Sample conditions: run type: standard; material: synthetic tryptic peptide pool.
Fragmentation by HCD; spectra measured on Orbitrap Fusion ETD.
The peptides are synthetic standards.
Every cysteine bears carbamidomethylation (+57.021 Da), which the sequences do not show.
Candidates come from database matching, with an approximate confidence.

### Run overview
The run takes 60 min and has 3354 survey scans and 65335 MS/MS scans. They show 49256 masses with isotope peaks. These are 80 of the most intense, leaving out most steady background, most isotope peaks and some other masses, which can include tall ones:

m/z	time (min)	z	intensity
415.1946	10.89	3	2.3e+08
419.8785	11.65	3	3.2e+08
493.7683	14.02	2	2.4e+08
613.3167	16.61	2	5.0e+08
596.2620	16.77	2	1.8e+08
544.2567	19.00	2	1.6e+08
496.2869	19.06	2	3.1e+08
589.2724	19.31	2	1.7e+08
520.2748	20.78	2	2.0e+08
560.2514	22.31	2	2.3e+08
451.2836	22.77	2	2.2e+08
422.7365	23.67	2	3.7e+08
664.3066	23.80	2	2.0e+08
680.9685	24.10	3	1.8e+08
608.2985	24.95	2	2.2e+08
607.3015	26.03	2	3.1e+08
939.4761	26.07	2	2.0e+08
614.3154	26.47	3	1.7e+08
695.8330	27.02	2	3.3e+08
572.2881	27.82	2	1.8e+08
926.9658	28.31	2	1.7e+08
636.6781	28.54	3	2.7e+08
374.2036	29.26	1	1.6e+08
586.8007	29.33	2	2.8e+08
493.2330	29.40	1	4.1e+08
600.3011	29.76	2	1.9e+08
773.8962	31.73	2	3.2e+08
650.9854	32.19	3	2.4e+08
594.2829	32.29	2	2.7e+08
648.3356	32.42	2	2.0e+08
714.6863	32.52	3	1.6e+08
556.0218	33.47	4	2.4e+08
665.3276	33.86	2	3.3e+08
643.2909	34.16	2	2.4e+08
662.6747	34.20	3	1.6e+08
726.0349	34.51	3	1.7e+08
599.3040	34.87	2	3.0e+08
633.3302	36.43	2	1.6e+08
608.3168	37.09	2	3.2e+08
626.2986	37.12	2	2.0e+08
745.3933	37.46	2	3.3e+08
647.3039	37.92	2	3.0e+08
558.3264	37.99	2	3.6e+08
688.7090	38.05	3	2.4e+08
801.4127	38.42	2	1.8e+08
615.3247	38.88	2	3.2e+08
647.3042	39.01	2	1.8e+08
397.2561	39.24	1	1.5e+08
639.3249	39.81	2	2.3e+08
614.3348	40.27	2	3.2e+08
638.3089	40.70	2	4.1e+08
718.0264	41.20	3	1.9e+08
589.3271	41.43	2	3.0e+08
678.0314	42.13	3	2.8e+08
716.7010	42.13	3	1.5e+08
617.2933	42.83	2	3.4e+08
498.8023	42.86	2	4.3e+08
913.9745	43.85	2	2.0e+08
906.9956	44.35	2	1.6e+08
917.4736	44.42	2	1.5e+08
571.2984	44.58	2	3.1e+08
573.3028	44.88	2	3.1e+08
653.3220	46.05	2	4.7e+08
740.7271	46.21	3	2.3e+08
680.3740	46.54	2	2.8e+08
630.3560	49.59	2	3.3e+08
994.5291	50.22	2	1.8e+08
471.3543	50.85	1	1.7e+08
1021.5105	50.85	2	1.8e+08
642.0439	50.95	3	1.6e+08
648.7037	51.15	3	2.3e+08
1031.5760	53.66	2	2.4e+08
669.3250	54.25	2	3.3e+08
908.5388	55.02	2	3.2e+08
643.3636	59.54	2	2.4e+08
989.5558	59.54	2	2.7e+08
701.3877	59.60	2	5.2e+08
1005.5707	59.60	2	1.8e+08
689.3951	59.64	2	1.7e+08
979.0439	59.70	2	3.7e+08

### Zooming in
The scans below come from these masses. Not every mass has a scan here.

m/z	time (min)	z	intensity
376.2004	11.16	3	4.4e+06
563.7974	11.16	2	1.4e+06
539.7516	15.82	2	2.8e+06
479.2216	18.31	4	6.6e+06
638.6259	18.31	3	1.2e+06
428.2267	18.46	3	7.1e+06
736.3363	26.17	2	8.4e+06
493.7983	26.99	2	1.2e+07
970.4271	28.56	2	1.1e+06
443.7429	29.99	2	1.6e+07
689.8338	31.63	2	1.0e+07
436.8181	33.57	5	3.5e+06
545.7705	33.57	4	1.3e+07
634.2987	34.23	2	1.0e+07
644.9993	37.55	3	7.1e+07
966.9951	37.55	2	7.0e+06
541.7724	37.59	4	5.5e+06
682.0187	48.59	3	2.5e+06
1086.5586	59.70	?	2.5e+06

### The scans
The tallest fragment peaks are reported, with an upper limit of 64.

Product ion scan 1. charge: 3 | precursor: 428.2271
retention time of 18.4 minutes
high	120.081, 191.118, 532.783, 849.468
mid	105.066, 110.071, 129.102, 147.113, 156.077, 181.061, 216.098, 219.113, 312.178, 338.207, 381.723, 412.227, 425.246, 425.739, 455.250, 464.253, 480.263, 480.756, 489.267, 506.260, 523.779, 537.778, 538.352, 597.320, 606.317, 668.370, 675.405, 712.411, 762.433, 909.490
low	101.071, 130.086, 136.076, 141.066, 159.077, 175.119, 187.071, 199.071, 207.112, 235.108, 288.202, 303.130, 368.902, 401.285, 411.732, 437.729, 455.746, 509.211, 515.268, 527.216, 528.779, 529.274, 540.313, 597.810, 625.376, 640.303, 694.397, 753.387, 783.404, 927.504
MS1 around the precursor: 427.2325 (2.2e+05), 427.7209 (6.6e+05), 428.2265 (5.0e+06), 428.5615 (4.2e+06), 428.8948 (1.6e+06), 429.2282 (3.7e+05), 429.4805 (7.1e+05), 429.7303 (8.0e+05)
ID: AFSQSSHLLRH
Estimated probability: 0.99
Fragment assignments: 156.077 = y1, 312.178 = y2, 675.405 = y5, 338.207 = y5++, 762.433 = y6, 381.723 = y6++, 849.468 = y7, 489.267 = y8++, 532.783 = y9++, 606.317 = y10++, 219.113 = b2, 480.263 = y8-H2O++, 480.756 = y8-NH3++, 523.779 = y9-H2O++, 597.810 = y10-NH3++, 191.118 = a2, 207.112 = int FS-CO, 216.098 = int SQ, 235.108 = int FS, 303.130 = int SQS, 101.071 = imm Q, 110.071 = imm H, 120.081 = imm F

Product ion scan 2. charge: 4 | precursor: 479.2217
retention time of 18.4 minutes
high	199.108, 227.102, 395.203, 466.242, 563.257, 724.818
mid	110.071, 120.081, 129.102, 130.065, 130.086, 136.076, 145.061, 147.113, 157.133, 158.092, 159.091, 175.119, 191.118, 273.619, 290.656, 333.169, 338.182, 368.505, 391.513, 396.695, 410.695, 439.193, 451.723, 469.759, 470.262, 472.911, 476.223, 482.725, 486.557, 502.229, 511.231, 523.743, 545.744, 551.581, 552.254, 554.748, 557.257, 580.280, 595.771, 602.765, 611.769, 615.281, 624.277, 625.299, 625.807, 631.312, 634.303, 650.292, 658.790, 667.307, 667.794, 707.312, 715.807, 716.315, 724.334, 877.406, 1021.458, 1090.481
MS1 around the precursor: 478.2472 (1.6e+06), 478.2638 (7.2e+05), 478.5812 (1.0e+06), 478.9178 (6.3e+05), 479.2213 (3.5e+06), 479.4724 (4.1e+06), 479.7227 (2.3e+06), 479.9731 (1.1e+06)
ID: PEPDARHGWGSGSNAGYR
Estimated probability: 0.99
Fragment assignments: 175.119 = y1, 338.182 = y2, 395.203 = y3, 466.242 = y4, 580.280 = y5, 667.307 = y6, 724.334 = y7, 563.257 = y16+++, 227.102 = b2, 523.743 = b9++, 552.254 = b10++, 368.505 = b10+++, 595.771 = b11++, 624.277 = b12++, 667.794 = b13++, 724.818 = b14++, 158.092 = y1-NH3, 650.292 = y6-NH3, 707.312 = y7-NH3, 615.281 = b12-H2O++, 658.790 = b13-H2O++, 715.807 = b14-H2O++, 716.315 = b14-NH3++, 199.108 = a2, 145.061 = int GS, 634.303 = int PDARHG, 110.071 = imm H, 136.076 = imm Y, 159.091 = imm W

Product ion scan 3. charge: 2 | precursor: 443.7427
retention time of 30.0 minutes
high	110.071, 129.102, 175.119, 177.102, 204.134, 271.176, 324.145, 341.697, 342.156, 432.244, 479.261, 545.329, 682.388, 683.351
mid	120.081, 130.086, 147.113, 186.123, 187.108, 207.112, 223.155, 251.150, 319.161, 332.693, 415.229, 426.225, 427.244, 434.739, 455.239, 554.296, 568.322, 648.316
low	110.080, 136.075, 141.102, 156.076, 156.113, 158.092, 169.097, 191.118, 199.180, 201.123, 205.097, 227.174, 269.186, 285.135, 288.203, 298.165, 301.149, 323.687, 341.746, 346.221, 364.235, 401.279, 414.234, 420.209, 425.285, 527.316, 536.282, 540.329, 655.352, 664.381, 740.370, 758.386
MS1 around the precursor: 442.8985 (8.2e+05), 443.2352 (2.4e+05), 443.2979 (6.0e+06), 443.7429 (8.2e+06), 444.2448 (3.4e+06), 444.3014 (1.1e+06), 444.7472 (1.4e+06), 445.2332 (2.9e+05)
ID: GFHLLDGK
Estimated probability: 0.99
Fragment assignments: 147.113 = y1, 204.134 = y2, 319.161 = y3, 432.244 = y4, 545.329 = y5, 682.388 = y6, 341.697 = y6++, 415.229 = y7++, 205.097 = b2, 342.156 = b3, 455.239 = b4, 568.322 = b5, 683.351 = b6, 740.370 = b7, 129.102 = y1-H2O, 130.086 = y1-NH3, 186.123 = y2-H2O, 187.108 = y2-NH3, 301.149 = y3-H2O, 414.234 = y4-H2O, 527.316 = y5-H2O, 664.381 = y6-H2O, 332.693 = y6-H2O++, 324.145 = b3-H2O, 177.102 = a2, 427.244 = a4, 540.329 = a5, 655.352 = a6, 434.739 = precursor-H2O++, 199.180 = int LL-CO, 223.155 = int HL-CO, 227.174 = int LL, 251.150 = int HL, 285.135 = int FH, 364.235 = int HLL, 479.261 = int HLLD, 110.071 = imm H, 120.081 = imm F

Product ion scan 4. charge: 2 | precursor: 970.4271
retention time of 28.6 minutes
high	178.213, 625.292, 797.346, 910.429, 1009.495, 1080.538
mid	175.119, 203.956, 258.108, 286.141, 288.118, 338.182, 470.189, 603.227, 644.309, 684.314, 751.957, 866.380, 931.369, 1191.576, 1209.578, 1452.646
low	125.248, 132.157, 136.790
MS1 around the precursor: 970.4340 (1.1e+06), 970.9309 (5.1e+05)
ID: ETQEDQEAVLGDGTEYR
Estimated probability: 0.99
Fragment assignments: 175.119 = y1, 338.182 = y2, 625.292 = y5, 797.346 = y7, 910.429 = y8, 1009.495 = y9, 1080.538 = y10, 1209.578 = y11, 1452.646 = y13, 603.227 = b5, 931.369 = b8, 1191.576 = y11-H2O, 470.189 = b4-H2O, 258.108 = int QE, 286.141 = int LGD, 288.118 = int GTE

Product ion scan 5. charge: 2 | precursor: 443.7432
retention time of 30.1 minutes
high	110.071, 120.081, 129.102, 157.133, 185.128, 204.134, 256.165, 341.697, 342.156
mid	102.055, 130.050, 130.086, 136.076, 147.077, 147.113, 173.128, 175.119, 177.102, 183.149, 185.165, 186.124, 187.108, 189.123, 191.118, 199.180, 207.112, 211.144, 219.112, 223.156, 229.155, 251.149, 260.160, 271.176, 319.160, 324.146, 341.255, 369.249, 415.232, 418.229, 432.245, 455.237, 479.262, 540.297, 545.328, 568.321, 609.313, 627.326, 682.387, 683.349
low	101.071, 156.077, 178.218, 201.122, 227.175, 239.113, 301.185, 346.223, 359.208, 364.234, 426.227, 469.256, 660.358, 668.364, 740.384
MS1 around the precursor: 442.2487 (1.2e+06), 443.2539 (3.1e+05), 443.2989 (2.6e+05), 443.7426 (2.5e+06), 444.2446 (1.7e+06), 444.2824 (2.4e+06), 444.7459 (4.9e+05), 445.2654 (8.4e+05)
Same precursor as scan 3 and at about the same time. Shared peaks include that scan's y1, y2, y3, y4, y5, y6, y6++ and y7++.
ID: GFHLLDGK
Estimated probability: 0.99
Fragment assignments: 147.113 = y1, 204.134 = y2, 319.160 = y3, 432.245 = y4, 545.328 = y5, 682.387 = y6, 341.697 = y6++, 415.232 = y7++, 342.156 = b3, 455.237 = b4, 568.321 = b5, 683.349 = b6, 129.102 = y1-H2O, 130.086 = y1-NH3, 186.124 = y2-H2O, 187.108 = y2-NH3, 324.146 = b3-H2O, 177.102 = a2, 199.180 = int LL-CO, 223.156 = int HL-CO, 227.175 = int LL, 251.149 = int HL, 364.234 = int HLL, 479.262 = int HLLD, 110.071 = imm H, 120.081 = imm F

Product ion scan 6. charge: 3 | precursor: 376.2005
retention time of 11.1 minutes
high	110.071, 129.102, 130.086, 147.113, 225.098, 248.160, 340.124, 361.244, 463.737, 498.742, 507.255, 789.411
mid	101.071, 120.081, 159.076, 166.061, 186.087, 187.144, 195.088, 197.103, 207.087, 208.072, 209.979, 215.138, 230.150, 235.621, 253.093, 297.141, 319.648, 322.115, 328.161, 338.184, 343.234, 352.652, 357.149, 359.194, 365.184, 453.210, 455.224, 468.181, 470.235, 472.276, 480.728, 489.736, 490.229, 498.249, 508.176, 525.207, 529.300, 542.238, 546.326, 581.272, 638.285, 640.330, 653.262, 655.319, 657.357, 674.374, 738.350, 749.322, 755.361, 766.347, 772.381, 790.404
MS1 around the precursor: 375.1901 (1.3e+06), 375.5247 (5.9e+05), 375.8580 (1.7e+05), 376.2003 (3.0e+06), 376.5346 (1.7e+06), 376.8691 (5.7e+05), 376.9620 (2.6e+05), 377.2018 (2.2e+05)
ID: LSHDQGQLTK
Estimated probability: 0.99
Fragment assignments: 147.113 = y1, 248.160 = y2, 361.244 = y3, 546.326 = y5, 674.374 = y6, 789.411 = y7, 463.737 = y8++, 507.255 = y9++, 338.184 = b3, 453.210 = b4, 581.272 = b5, 638.285 = b6, 319.648 = b6++, 766.347 = b7, 129.102 = y1-H2O, 130.086 = y1-NH3, 230.150 = y2-H2O, 343.234 = y3-H2O, 472.276 = y4-NH3, 529.300 = y5-NH3, 657.357 = y6-NH3, 772.381 = y7-NH3, 455.224 = y8-NH3++, 498.249 = y9-H2O++, 498.742 = y9-NH3++, 749.322 = b7-NH3, 738.350 = a7, 186.087 = int QG, 187.144 = int LT-CO, 197.103 = int SH-CO, 207.087 = int SH-H2O, 215.138 = int LT, 225.098 = int SH, 253.093 = int HD, 322.115 = int SHD-H2O, 340.124 = int SHD, 468.181 = int SHDQ, 101.071 = imm Q, 110.071 = imm H, 790.404 = y7 isotope

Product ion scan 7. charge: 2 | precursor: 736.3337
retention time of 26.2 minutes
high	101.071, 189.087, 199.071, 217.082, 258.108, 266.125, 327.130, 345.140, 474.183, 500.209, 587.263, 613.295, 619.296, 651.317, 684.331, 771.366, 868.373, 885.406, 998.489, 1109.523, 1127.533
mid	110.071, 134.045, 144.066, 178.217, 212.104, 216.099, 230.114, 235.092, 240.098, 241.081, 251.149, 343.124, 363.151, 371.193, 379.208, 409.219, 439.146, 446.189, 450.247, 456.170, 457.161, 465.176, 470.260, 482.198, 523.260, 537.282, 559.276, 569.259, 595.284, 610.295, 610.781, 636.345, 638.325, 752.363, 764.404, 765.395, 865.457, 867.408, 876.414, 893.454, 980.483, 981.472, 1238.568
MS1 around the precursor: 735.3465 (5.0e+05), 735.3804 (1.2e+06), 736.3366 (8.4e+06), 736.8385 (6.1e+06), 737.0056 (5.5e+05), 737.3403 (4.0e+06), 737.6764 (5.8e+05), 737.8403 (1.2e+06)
ID: DTQELNSALHQTD
Estimated probability: 0.90
Fragment assignments: 134.045 = y1, 235.092 = y2, 363.151 = y3, 500.209 = y4, 613.295 = y5, 684.331 = y6, 771.366 = y7, 885.406 = y8, 998.489 = y9, 1127.533 = y10, 217.082 = b2, 345.140 = b3, 474.183 = b4, 587.263 = b5, 1109.523 = b10, 619.296 = b11++, 482.198 = y4-H2O, 595.284 = y5-H2O, 868.373 = y8-NH3, 980.483 = y9-H2O, 981.472 = y9-NH3, 1238.568 = y11-NH3, 199.071 = b2-H2O, 327.130 = b3-H2O, 456.170 = b4-H2O, 457.161 = b4-NH3, 569.259 = b5-H2O, 610.781 = b11-NH3++, 189.087 = a2, 446.189 = a4, 559.276 = a5, 212.104 = int TQ-H2O, 230.114 = int TQ, 240.098 = int QE-H2O, 251.149 = int LH, 258.108 = int QE, 266.125 = int HQ, 371.193 = int QEL, 379.208 = int LHQ, 409.219 = int SALH, 450.247 = int ALHQ, 101.071 = imm Q, 110.071 = imm H

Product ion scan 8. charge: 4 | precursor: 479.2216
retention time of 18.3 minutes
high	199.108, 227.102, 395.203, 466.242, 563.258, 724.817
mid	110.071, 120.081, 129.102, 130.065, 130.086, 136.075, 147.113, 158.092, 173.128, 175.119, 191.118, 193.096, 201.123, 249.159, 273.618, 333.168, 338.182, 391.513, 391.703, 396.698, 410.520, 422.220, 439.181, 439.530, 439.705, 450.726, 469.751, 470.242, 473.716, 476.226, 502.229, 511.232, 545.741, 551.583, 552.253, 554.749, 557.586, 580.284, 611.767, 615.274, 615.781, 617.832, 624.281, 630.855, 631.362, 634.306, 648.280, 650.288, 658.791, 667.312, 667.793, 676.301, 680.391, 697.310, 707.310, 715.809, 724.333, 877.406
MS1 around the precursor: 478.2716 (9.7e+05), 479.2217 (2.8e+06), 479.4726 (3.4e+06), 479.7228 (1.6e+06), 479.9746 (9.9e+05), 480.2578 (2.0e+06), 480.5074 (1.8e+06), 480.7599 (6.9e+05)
The same precursor as scan 2 and at about the same time. Recurring here: that scan's y1, y2, y3, y4, y5, y6, y7 and y16+++.
ID: PEPDARHGWGSGSNAGYR
Estimated probability: 0.99
Fragment assignments: 175.119 = y1, 338.182 = y2, 395.203 = y3, 466.242 = y4, 580.284 = y5, 667.312 = y6, 724.333 = y7, 563.258 = y16+++, 227.102 = b2, 439.181 = b4, 552.253 = b10++, 624.281 = b12++, 667.793 = b13++, 724.817 = b14++, 158.092 = y1-NH3, 650.288 = y6-NH3, 707.310 = y7-NH3, 615.274 = b12-H2O++, 658.791 = b13-H2O++, 715.809 = b14-H2O++, 199.108 = a2, 422.220 = int ARHG, 634.306 = int PDARHG, 110.071 = imm H, 136.075 = imm Y, 615.781 = b12-H2O++ isotope

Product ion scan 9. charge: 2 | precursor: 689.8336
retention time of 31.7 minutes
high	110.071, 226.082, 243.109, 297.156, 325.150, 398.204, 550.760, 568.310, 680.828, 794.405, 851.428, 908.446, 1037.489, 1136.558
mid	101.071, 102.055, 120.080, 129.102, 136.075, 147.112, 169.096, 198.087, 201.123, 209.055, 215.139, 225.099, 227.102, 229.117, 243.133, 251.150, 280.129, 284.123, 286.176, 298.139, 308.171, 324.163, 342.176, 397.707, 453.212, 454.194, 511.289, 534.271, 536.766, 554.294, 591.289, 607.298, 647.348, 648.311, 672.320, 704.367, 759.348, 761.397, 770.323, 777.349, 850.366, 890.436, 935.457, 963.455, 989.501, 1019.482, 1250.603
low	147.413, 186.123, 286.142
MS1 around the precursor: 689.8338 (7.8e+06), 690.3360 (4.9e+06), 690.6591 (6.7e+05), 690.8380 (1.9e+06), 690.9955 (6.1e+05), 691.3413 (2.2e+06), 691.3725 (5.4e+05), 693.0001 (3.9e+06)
ID: QNVEGGPEGLHLE
Estimated probability: 0.99
Fragment assignments: 398.204 = y3, 511.289 = y4, 568.310 = y5, 794.405 = y7, 397.707 = y7++, 851.428 = y8, 908.446 = y9, 1037.489 = y10, 1136.558 = y11, 1250.603 = y12, 243.109 = b2, 342.176 = b3, 243.133 = y2-H2O, 890.436 = y9-H2O, 1019.482 = y10-H2O, 225.099 = b2-H2O, 226.082 = b2-NH3, 324.163 = b3-H2O, 325.150 = b3-NH3, 453.212 = b4-H2O, 454.194 = b4-NH3, 850.366 = b9-H2O, 963.455 = b10-H2O, 550.760 = b11-H2O++, 607.298 = b12-H2O++, 101.071 = a1, 680.828 = precursor-H2O++, 201.123 = int VE-CO, 227.102 = int PE, 229.117 = int VE, 251.150 = int LH, 284.123 = int GPE, 286.142 = int VEG, 308.171 = int GLH, 534.271 = int PEGLH, 647.348 = int PEGLHL, 102.055 = imm E, 110.071 = imm H

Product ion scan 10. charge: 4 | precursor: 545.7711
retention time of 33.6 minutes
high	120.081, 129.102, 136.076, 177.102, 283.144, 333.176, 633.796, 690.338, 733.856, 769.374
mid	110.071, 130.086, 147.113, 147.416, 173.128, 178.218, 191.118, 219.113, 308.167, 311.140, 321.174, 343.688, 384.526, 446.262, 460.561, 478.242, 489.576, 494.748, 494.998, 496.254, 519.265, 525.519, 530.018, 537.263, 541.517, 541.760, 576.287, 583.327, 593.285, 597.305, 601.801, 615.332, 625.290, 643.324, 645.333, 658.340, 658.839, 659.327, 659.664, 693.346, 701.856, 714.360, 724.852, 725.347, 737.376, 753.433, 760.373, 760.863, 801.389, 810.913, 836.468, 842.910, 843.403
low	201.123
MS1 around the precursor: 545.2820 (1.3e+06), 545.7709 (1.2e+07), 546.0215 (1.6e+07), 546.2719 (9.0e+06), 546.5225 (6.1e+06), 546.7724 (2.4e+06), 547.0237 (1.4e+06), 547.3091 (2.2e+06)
ID: GFKYFASLDNHM[Oxidation]GIHIGEK
Estimated probability: 0.99
Fragment assignments: 147.113 = y1, 333.176 = y3, 446.262 = y4, 583.327 = y5, 753.433 = y7, 519.265 = y9++, 576.287 = y10++, 384.526 = y10+++, 633.796 = y11++, 690.338 = y12++, 460.561 = y12+++, 733.856 = y13++, 489.576 = y13+++, 769.374 = y14++, 842.910 = y15++, 659.327 = y17+++, 494.748 = y17++++, 496.254 = b4, 643.324 = b5, 714.360 = b6, 801.389 = b7, 129.102 = y1-H2O, 130.086 = y1-NH3, 836.468 = y8-CH4SO, 601.801 = y11-CH4SO++, 658.340 = y12-CH4SO++, 701.856 = y13-CH4SO++, 724.852 = y13-H2O++, 725.347 = y13-NH3++, 737.376 = y14-CH4SO++, 760.373 = y14-H2O++, 760.863 = y14-NH3++, 810.913 = y15-CH4SO++, 478.242 = b4-H2O, 177.102 = a2, 615.332 = a5, 541.517 = precursor-NH3++++, 173.128 = int SL-CO, 191.118 = int FA-CO, 201.123 = int SL, 219.113 = int FA, 283.144 = int YF-CO, 308.167 = int GIH, 311.140 = int YF, 110.071 = imm H, 120.081 = imm F, 136.076 = imm Y, 494.998 = y17++++ isotope, 541.760 = precursor-NH3++++ isotope, 658.839 = y12-CH4SO++ isotope, 659.664 = y17+++ isotope, 843.403 = y15++ isotope

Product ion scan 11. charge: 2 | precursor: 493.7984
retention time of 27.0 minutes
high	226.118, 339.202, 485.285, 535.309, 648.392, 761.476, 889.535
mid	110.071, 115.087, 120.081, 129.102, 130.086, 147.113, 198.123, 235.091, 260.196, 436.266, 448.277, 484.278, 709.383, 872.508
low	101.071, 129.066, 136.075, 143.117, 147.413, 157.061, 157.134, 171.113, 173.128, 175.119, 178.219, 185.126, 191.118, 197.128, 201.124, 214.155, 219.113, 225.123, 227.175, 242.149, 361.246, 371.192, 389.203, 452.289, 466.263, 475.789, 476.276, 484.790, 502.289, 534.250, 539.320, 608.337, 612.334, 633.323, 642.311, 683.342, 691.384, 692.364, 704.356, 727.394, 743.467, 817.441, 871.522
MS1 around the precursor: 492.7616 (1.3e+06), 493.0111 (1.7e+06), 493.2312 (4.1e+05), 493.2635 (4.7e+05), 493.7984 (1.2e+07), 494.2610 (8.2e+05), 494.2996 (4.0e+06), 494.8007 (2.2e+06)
ID: PQIISSTIK
Estimated probability: 0.99
Fragment assignments: 147.113 = y1, 260.196 = y2, 361.246 = y3, 448.277 = y4, 535.309 = y5, 648.392 = y6, 761.476 = y7, 889.535 = y8, 226.118 = b2, 339.202 = b3, 452.289 = b4, 539.320 = b5, 727.394 = b7, 129.102 = y1-H2O, 130.086 = y1-NH3, 743.467 = y7-H2O, 871.522 = y8-H2O, 872.508 = y8-NH3, 436.266 = y8-H2O++, 608.337 = b6-H2O, 709.383 = b7-H2O, 198.123 = a2, 484.790 = precursor-H2O++, 485.285 = precursor-NH3++, 173.128 = int IS-CO, 201.124 = int IS, 214.155 = int QI-CO, 227.175 = int II, 242.149 = int QI, 389.203 = int ISST, 101.071 = imm Q

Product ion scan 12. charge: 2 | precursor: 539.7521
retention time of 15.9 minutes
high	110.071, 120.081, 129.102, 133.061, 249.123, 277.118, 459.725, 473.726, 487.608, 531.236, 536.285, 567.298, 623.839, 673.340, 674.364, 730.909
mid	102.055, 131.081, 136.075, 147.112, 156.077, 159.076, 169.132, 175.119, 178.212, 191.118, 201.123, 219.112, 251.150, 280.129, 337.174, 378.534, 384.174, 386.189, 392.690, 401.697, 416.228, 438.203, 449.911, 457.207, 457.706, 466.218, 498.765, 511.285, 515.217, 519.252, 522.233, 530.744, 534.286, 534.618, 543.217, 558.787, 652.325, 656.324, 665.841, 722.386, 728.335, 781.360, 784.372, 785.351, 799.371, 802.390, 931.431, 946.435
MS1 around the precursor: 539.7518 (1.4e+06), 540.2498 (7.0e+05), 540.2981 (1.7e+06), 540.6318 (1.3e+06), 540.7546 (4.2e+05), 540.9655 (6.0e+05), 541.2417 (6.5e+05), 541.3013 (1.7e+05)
ID: FEEHGKAFN
Estimated probability: 0.99
Fragment assignments: 133.061 = y1, 280.129 = y2, 536.285 = y5, 673.340 = y6, 337.174 = y6++, 802.390 = y7, 401.697 = y7++, 931.431 = y8, 466.218 = y8++, 277.118 = b2, 543.217 = b4, 728.335 = b6, 799.371 = b7, 946.435 = b8, 473.726 = b8++, 519.252 = y5-NH3, 656.324 = y6-NH3, 784.372 = y7-H2O, 785.351 = y7-NH3, 392.690 = y7-H2O++, 457.207 = y8-H2O++, 457.706 = y8-NH3++, 781.360 = b7-H2O, 249.123 = a2, 515.217 = a4, 530.744 = precursor-H2O++, 531.236 = precursor-NH3++, 191.118 = int AF-CO, 219.112 = int AF, 102.055 = imm E, 110.071 = imm H, 120.081 = imm F

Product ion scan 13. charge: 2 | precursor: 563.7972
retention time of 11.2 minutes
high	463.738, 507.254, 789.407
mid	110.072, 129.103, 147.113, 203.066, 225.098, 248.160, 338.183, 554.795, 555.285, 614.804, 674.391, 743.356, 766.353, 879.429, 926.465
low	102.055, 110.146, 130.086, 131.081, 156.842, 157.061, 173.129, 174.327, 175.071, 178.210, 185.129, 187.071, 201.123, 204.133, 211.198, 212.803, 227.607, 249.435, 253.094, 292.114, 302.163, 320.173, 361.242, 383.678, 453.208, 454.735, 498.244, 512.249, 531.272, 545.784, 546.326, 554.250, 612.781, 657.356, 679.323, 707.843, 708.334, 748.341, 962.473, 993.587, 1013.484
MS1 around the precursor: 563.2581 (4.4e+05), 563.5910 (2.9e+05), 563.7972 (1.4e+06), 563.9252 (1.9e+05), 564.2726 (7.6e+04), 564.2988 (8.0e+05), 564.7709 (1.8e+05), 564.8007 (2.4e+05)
The same neutral mass as scan 6, at another charge and at about the same time. Shared peaks include scan 6's b7, y1, y2, y3, y5, y7, y8++ and y9++.
ID: LSHDQGQLTK
Estimated probability: 0.99
Fragment assignments: 147.113 = y1, 248.160 = y2, 361.242 = y3, 546.326 = y5, 674.391 = y6, 789.407 = y7, 926.465 = y8, 463.738 = y8++, 1013.484 = y9, 507.254 = y9++, 201.123 = b2, 338.183 = b3, 453.208 = b4, 766.353 = b7, 383.678 = b7++, 879.429 = b8, 129.103 = y1-H2O, 130.086 = y1-NH3, 657.356 = y6-NH3, 454.735 = y8-H2O++, 498.244 = y9-H2O++, 320.173 = b3-H2O, 748.341 = b7-H2O, 962.473 = b9-H2O, 173.129 = a2, 554.795 = precursor-H2O++, 555.285 = precursor-NH3++, 225.098 = int SH, 253.094 = int HD, 110.072 = imm H

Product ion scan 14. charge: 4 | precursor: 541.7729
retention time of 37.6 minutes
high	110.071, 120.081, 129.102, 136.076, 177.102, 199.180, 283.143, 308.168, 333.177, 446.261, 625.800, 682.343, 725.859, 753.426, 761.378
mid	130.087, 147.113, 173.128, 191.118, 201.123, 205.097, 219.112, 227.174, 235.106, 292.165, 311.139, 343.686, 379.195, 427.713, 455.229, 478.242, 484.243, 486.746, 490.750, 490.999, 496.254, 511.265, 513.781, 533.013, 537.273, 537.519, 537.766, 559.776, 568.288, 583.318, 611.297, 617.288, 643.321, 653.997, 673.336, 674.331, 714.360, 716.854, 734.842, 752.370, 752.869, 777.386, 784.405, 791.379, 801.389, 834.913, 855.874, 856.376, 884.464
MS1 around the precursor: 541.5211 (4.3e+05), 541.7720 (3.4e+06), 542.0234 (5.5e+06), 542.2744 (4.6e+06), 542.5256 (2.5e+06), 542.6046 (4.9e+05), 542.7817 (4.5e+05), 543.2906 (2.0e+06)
Compared with scan 10, the neutral mass is about 15.99 Da lighter. The peaks in common include scan 10's b5, b6, b7, y1, y3, y4, y5 and y7. Shifted by that mass, divided by the ion's charge: that scan's y9++ to 511.265, y10++ to 568.288, y10+++ to 379.195, y11++ to 625.800, y12++ to 682.343.
ID: GFKYFASLDNHMGIHIGEK
Estimated probability: 0.99
Fragment assignments: 147.113 = y1, 333.177 = y3, 446.261 = y4, 583.318 = y5, 292.165 = y5++, 753.426 = y7, 884.464 = y8, 511.265 = y9++, 568.288 = y10++, 379.195 = y10+++, 625.800 = y11++, 682.343 = y12++, 455.229 = y12+++, 725.859 = y13++, 484.243 = y13+++, 761.378 = y14++, 834.913 = y15++, 653.997 = y17+++, 490.750 = y17++++, 205.097 = b2, 496.254 = b4, 643.321 = b5, 714.360 = b6, 801.389 = b7, 734.842 = b13++, 791.379 = b14++, 611.297 = b16+++, 129.102 = y1-H2O, 130.087 = y1-NH3, 559.776 = y10-NH3++, 617.288 = y11-NH3++, 716.854 = y13-H2O++, 752.370 = y14-H2O++, 752.869 = y14-NH3++, 478.242 = b4-H2O, 177.102 = a2, 537.273 = precursor-H2O++++, 537.519 = precursor-NH3++++, 173.128 = int SL-CO, 191.118 = int FA-CO, 201.123 = int SL, 219.112 = int FA, 283.143 = int YF-CO, 308.168 = int GIH, 311.139 = int YF, 110.071 = imm H, 120.081 = imm F, 136.076 = imm Y, 490.999 = y17++++ isotope, 537.766 = precursor-NH3++++ isotope

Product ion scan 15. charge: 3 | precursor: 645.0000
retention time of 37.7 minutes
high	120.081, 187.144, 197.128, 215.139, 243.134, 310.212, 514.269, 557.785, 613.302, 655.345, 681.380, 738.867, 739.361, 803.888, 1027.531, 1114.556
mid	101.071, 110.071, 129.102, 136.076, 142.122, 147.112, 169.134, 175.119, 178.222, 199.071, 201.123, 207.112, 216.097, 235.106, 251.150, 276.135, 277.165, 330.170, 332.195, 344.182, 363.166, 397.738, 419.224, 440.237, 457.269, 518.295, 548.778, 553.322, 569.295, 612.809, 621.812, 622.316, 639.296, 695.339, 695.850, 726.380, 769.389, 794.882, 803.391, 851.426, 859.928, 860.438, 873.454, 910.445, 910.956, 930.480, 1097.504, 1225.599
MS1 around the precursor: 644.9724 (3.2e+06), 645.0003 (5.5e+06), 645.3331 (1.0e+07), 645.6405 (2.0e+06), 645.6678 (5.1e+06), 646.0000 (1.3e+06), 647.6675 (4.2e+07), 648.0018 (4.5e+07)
ID: LTLESFQSPGFAHVSGQK
Estimated probability: 0.99
Fragment assignments: 147.112 = y1, 332.195 = y3, 419.224 = y4, 518.295 = y5, 655.345 = y6, 726.380 = y7, 873.454 = y8, 930.480 = y9, 1027.531 = y10, 514.269 = y10++, 1114.556 = y11, 557.785 = y11++, 621.812 = y12++, 695.339 = y13++, 738.867 = y14++, 803.391 = y15++, 859.928 = y16++, 910.445 = y17++, 215.139 = b2, 457.269 = b4, 129.102 = y1-H2O, 548.778 = y11-H2O++, 1225.599 = y12-NH3, 612.809 = y12-H2O++, 613.302 = y12-NH3++, 794.882 = y15-NH3++, 851.426 = y16-NH3++, 197.128 = b2-H2O, 310.212 = b3-H2O, 187.144 = a2, 207.112 = int SF-CO, 216.097 = int QS, 235.106 = int SF, 243.134 = int LE, 276.135 = int FQ, 330.170 = int LES, 344.182 = int TLE, 363.166 = int SFQ, 101.071 = imm Q, 110.071 = imm H, 120.081 = imm F, 622.316 = y12++ isotope, 695.850 = y13++ isotope, 739.361 = y14++ isotope, 803.888 = y15++ isotope, 860.438 = y16++ isotope, 910.956 = y17++ isotope

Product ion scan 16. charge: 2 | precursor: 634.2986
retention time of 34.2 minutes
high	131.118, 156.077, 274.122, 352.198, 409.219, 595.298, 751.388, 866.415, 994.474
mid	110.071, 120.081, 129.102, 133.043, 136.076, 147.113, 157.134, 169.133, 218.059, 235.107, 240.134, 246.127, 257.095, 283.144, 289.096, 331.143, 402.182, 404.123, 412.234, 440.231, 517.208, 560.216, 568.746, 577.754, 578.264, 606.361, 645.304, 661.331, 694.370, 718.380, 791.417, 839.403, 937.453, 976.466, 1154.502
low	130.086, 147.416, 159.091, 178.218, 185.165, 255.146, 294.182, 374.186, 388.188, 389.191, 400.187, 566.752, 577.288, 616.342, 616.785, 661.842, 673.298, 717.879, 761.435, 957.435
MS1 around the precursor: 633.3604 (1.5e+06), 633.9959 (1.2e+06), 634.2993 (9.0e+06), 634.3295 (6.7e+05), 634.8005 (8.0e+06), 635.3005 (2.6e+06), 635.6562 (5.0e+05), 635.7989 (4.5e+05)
ID: LCGADGVWGPVH
Estimated probability: 0.99
Fragment assignments: 156.077 = y1, 255.146 = y2, 352.198 = y3, 409.219 = y4, 595.298 = y5, 694.370 = y6, 751.388 = y7, 866.415 = y8, 937.453 = y9, 994.474 = y10, 1154.502 = y11, 577.754 = y11++, 274.122 = b2, 331.143 = b3, 402.182 = b4, 517.208 = b5, 673.298 = b7, 976.466 = y10-H2O, 568.746 = y11-H2O++, 246.127 = a2, 374.186 = a4, 645.304 = a7, 218.059 = int CG, 289.096 = int CGA, 404.123 = int CGAD, 440.231 = int VWGP, 110.071 = imm H, 133.043 = imm C(cam), 159.091 = imm W, 578.264 = y11++ isotope

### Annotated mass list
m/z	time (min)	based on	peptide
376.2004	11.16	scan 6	LSHDQGQLTK
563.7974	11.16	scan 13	LSHDQGQLTK
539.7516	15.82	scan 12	FEEHGKAFN
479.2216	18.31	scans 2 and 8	PEPDARHGWGSGSNAGYR
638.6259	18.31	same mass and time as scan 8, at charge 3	PEPDARHGWGSGSNAGYR
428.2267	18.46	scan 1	AFSQSSHLLRH
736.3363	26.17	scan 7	DTQELNSALHQTD
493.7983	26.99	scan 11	PQIISSTIK
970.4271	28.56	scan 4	ETQEDQEAVLGDGTEYR
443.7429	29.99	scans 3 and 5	GFHLLDGK
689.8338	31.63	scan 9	QNVEGGPEGLHLE
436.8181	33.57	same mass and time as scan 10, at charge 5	GFKYFASLDNHM[Oxidation]GIHIGEK
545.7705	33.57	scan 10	GFKYFASLDNHM[Oxidation]GIHIGEK
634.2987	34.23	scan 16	LCGADGVWGPVH
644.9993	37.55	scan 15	LTLESFQSPGFAHVSGQK
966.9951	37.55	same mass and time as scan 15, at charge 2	LTLESFQSPGFAHVSGQK
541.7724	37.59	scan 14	GFKYFASLDNHMGIHIGEK
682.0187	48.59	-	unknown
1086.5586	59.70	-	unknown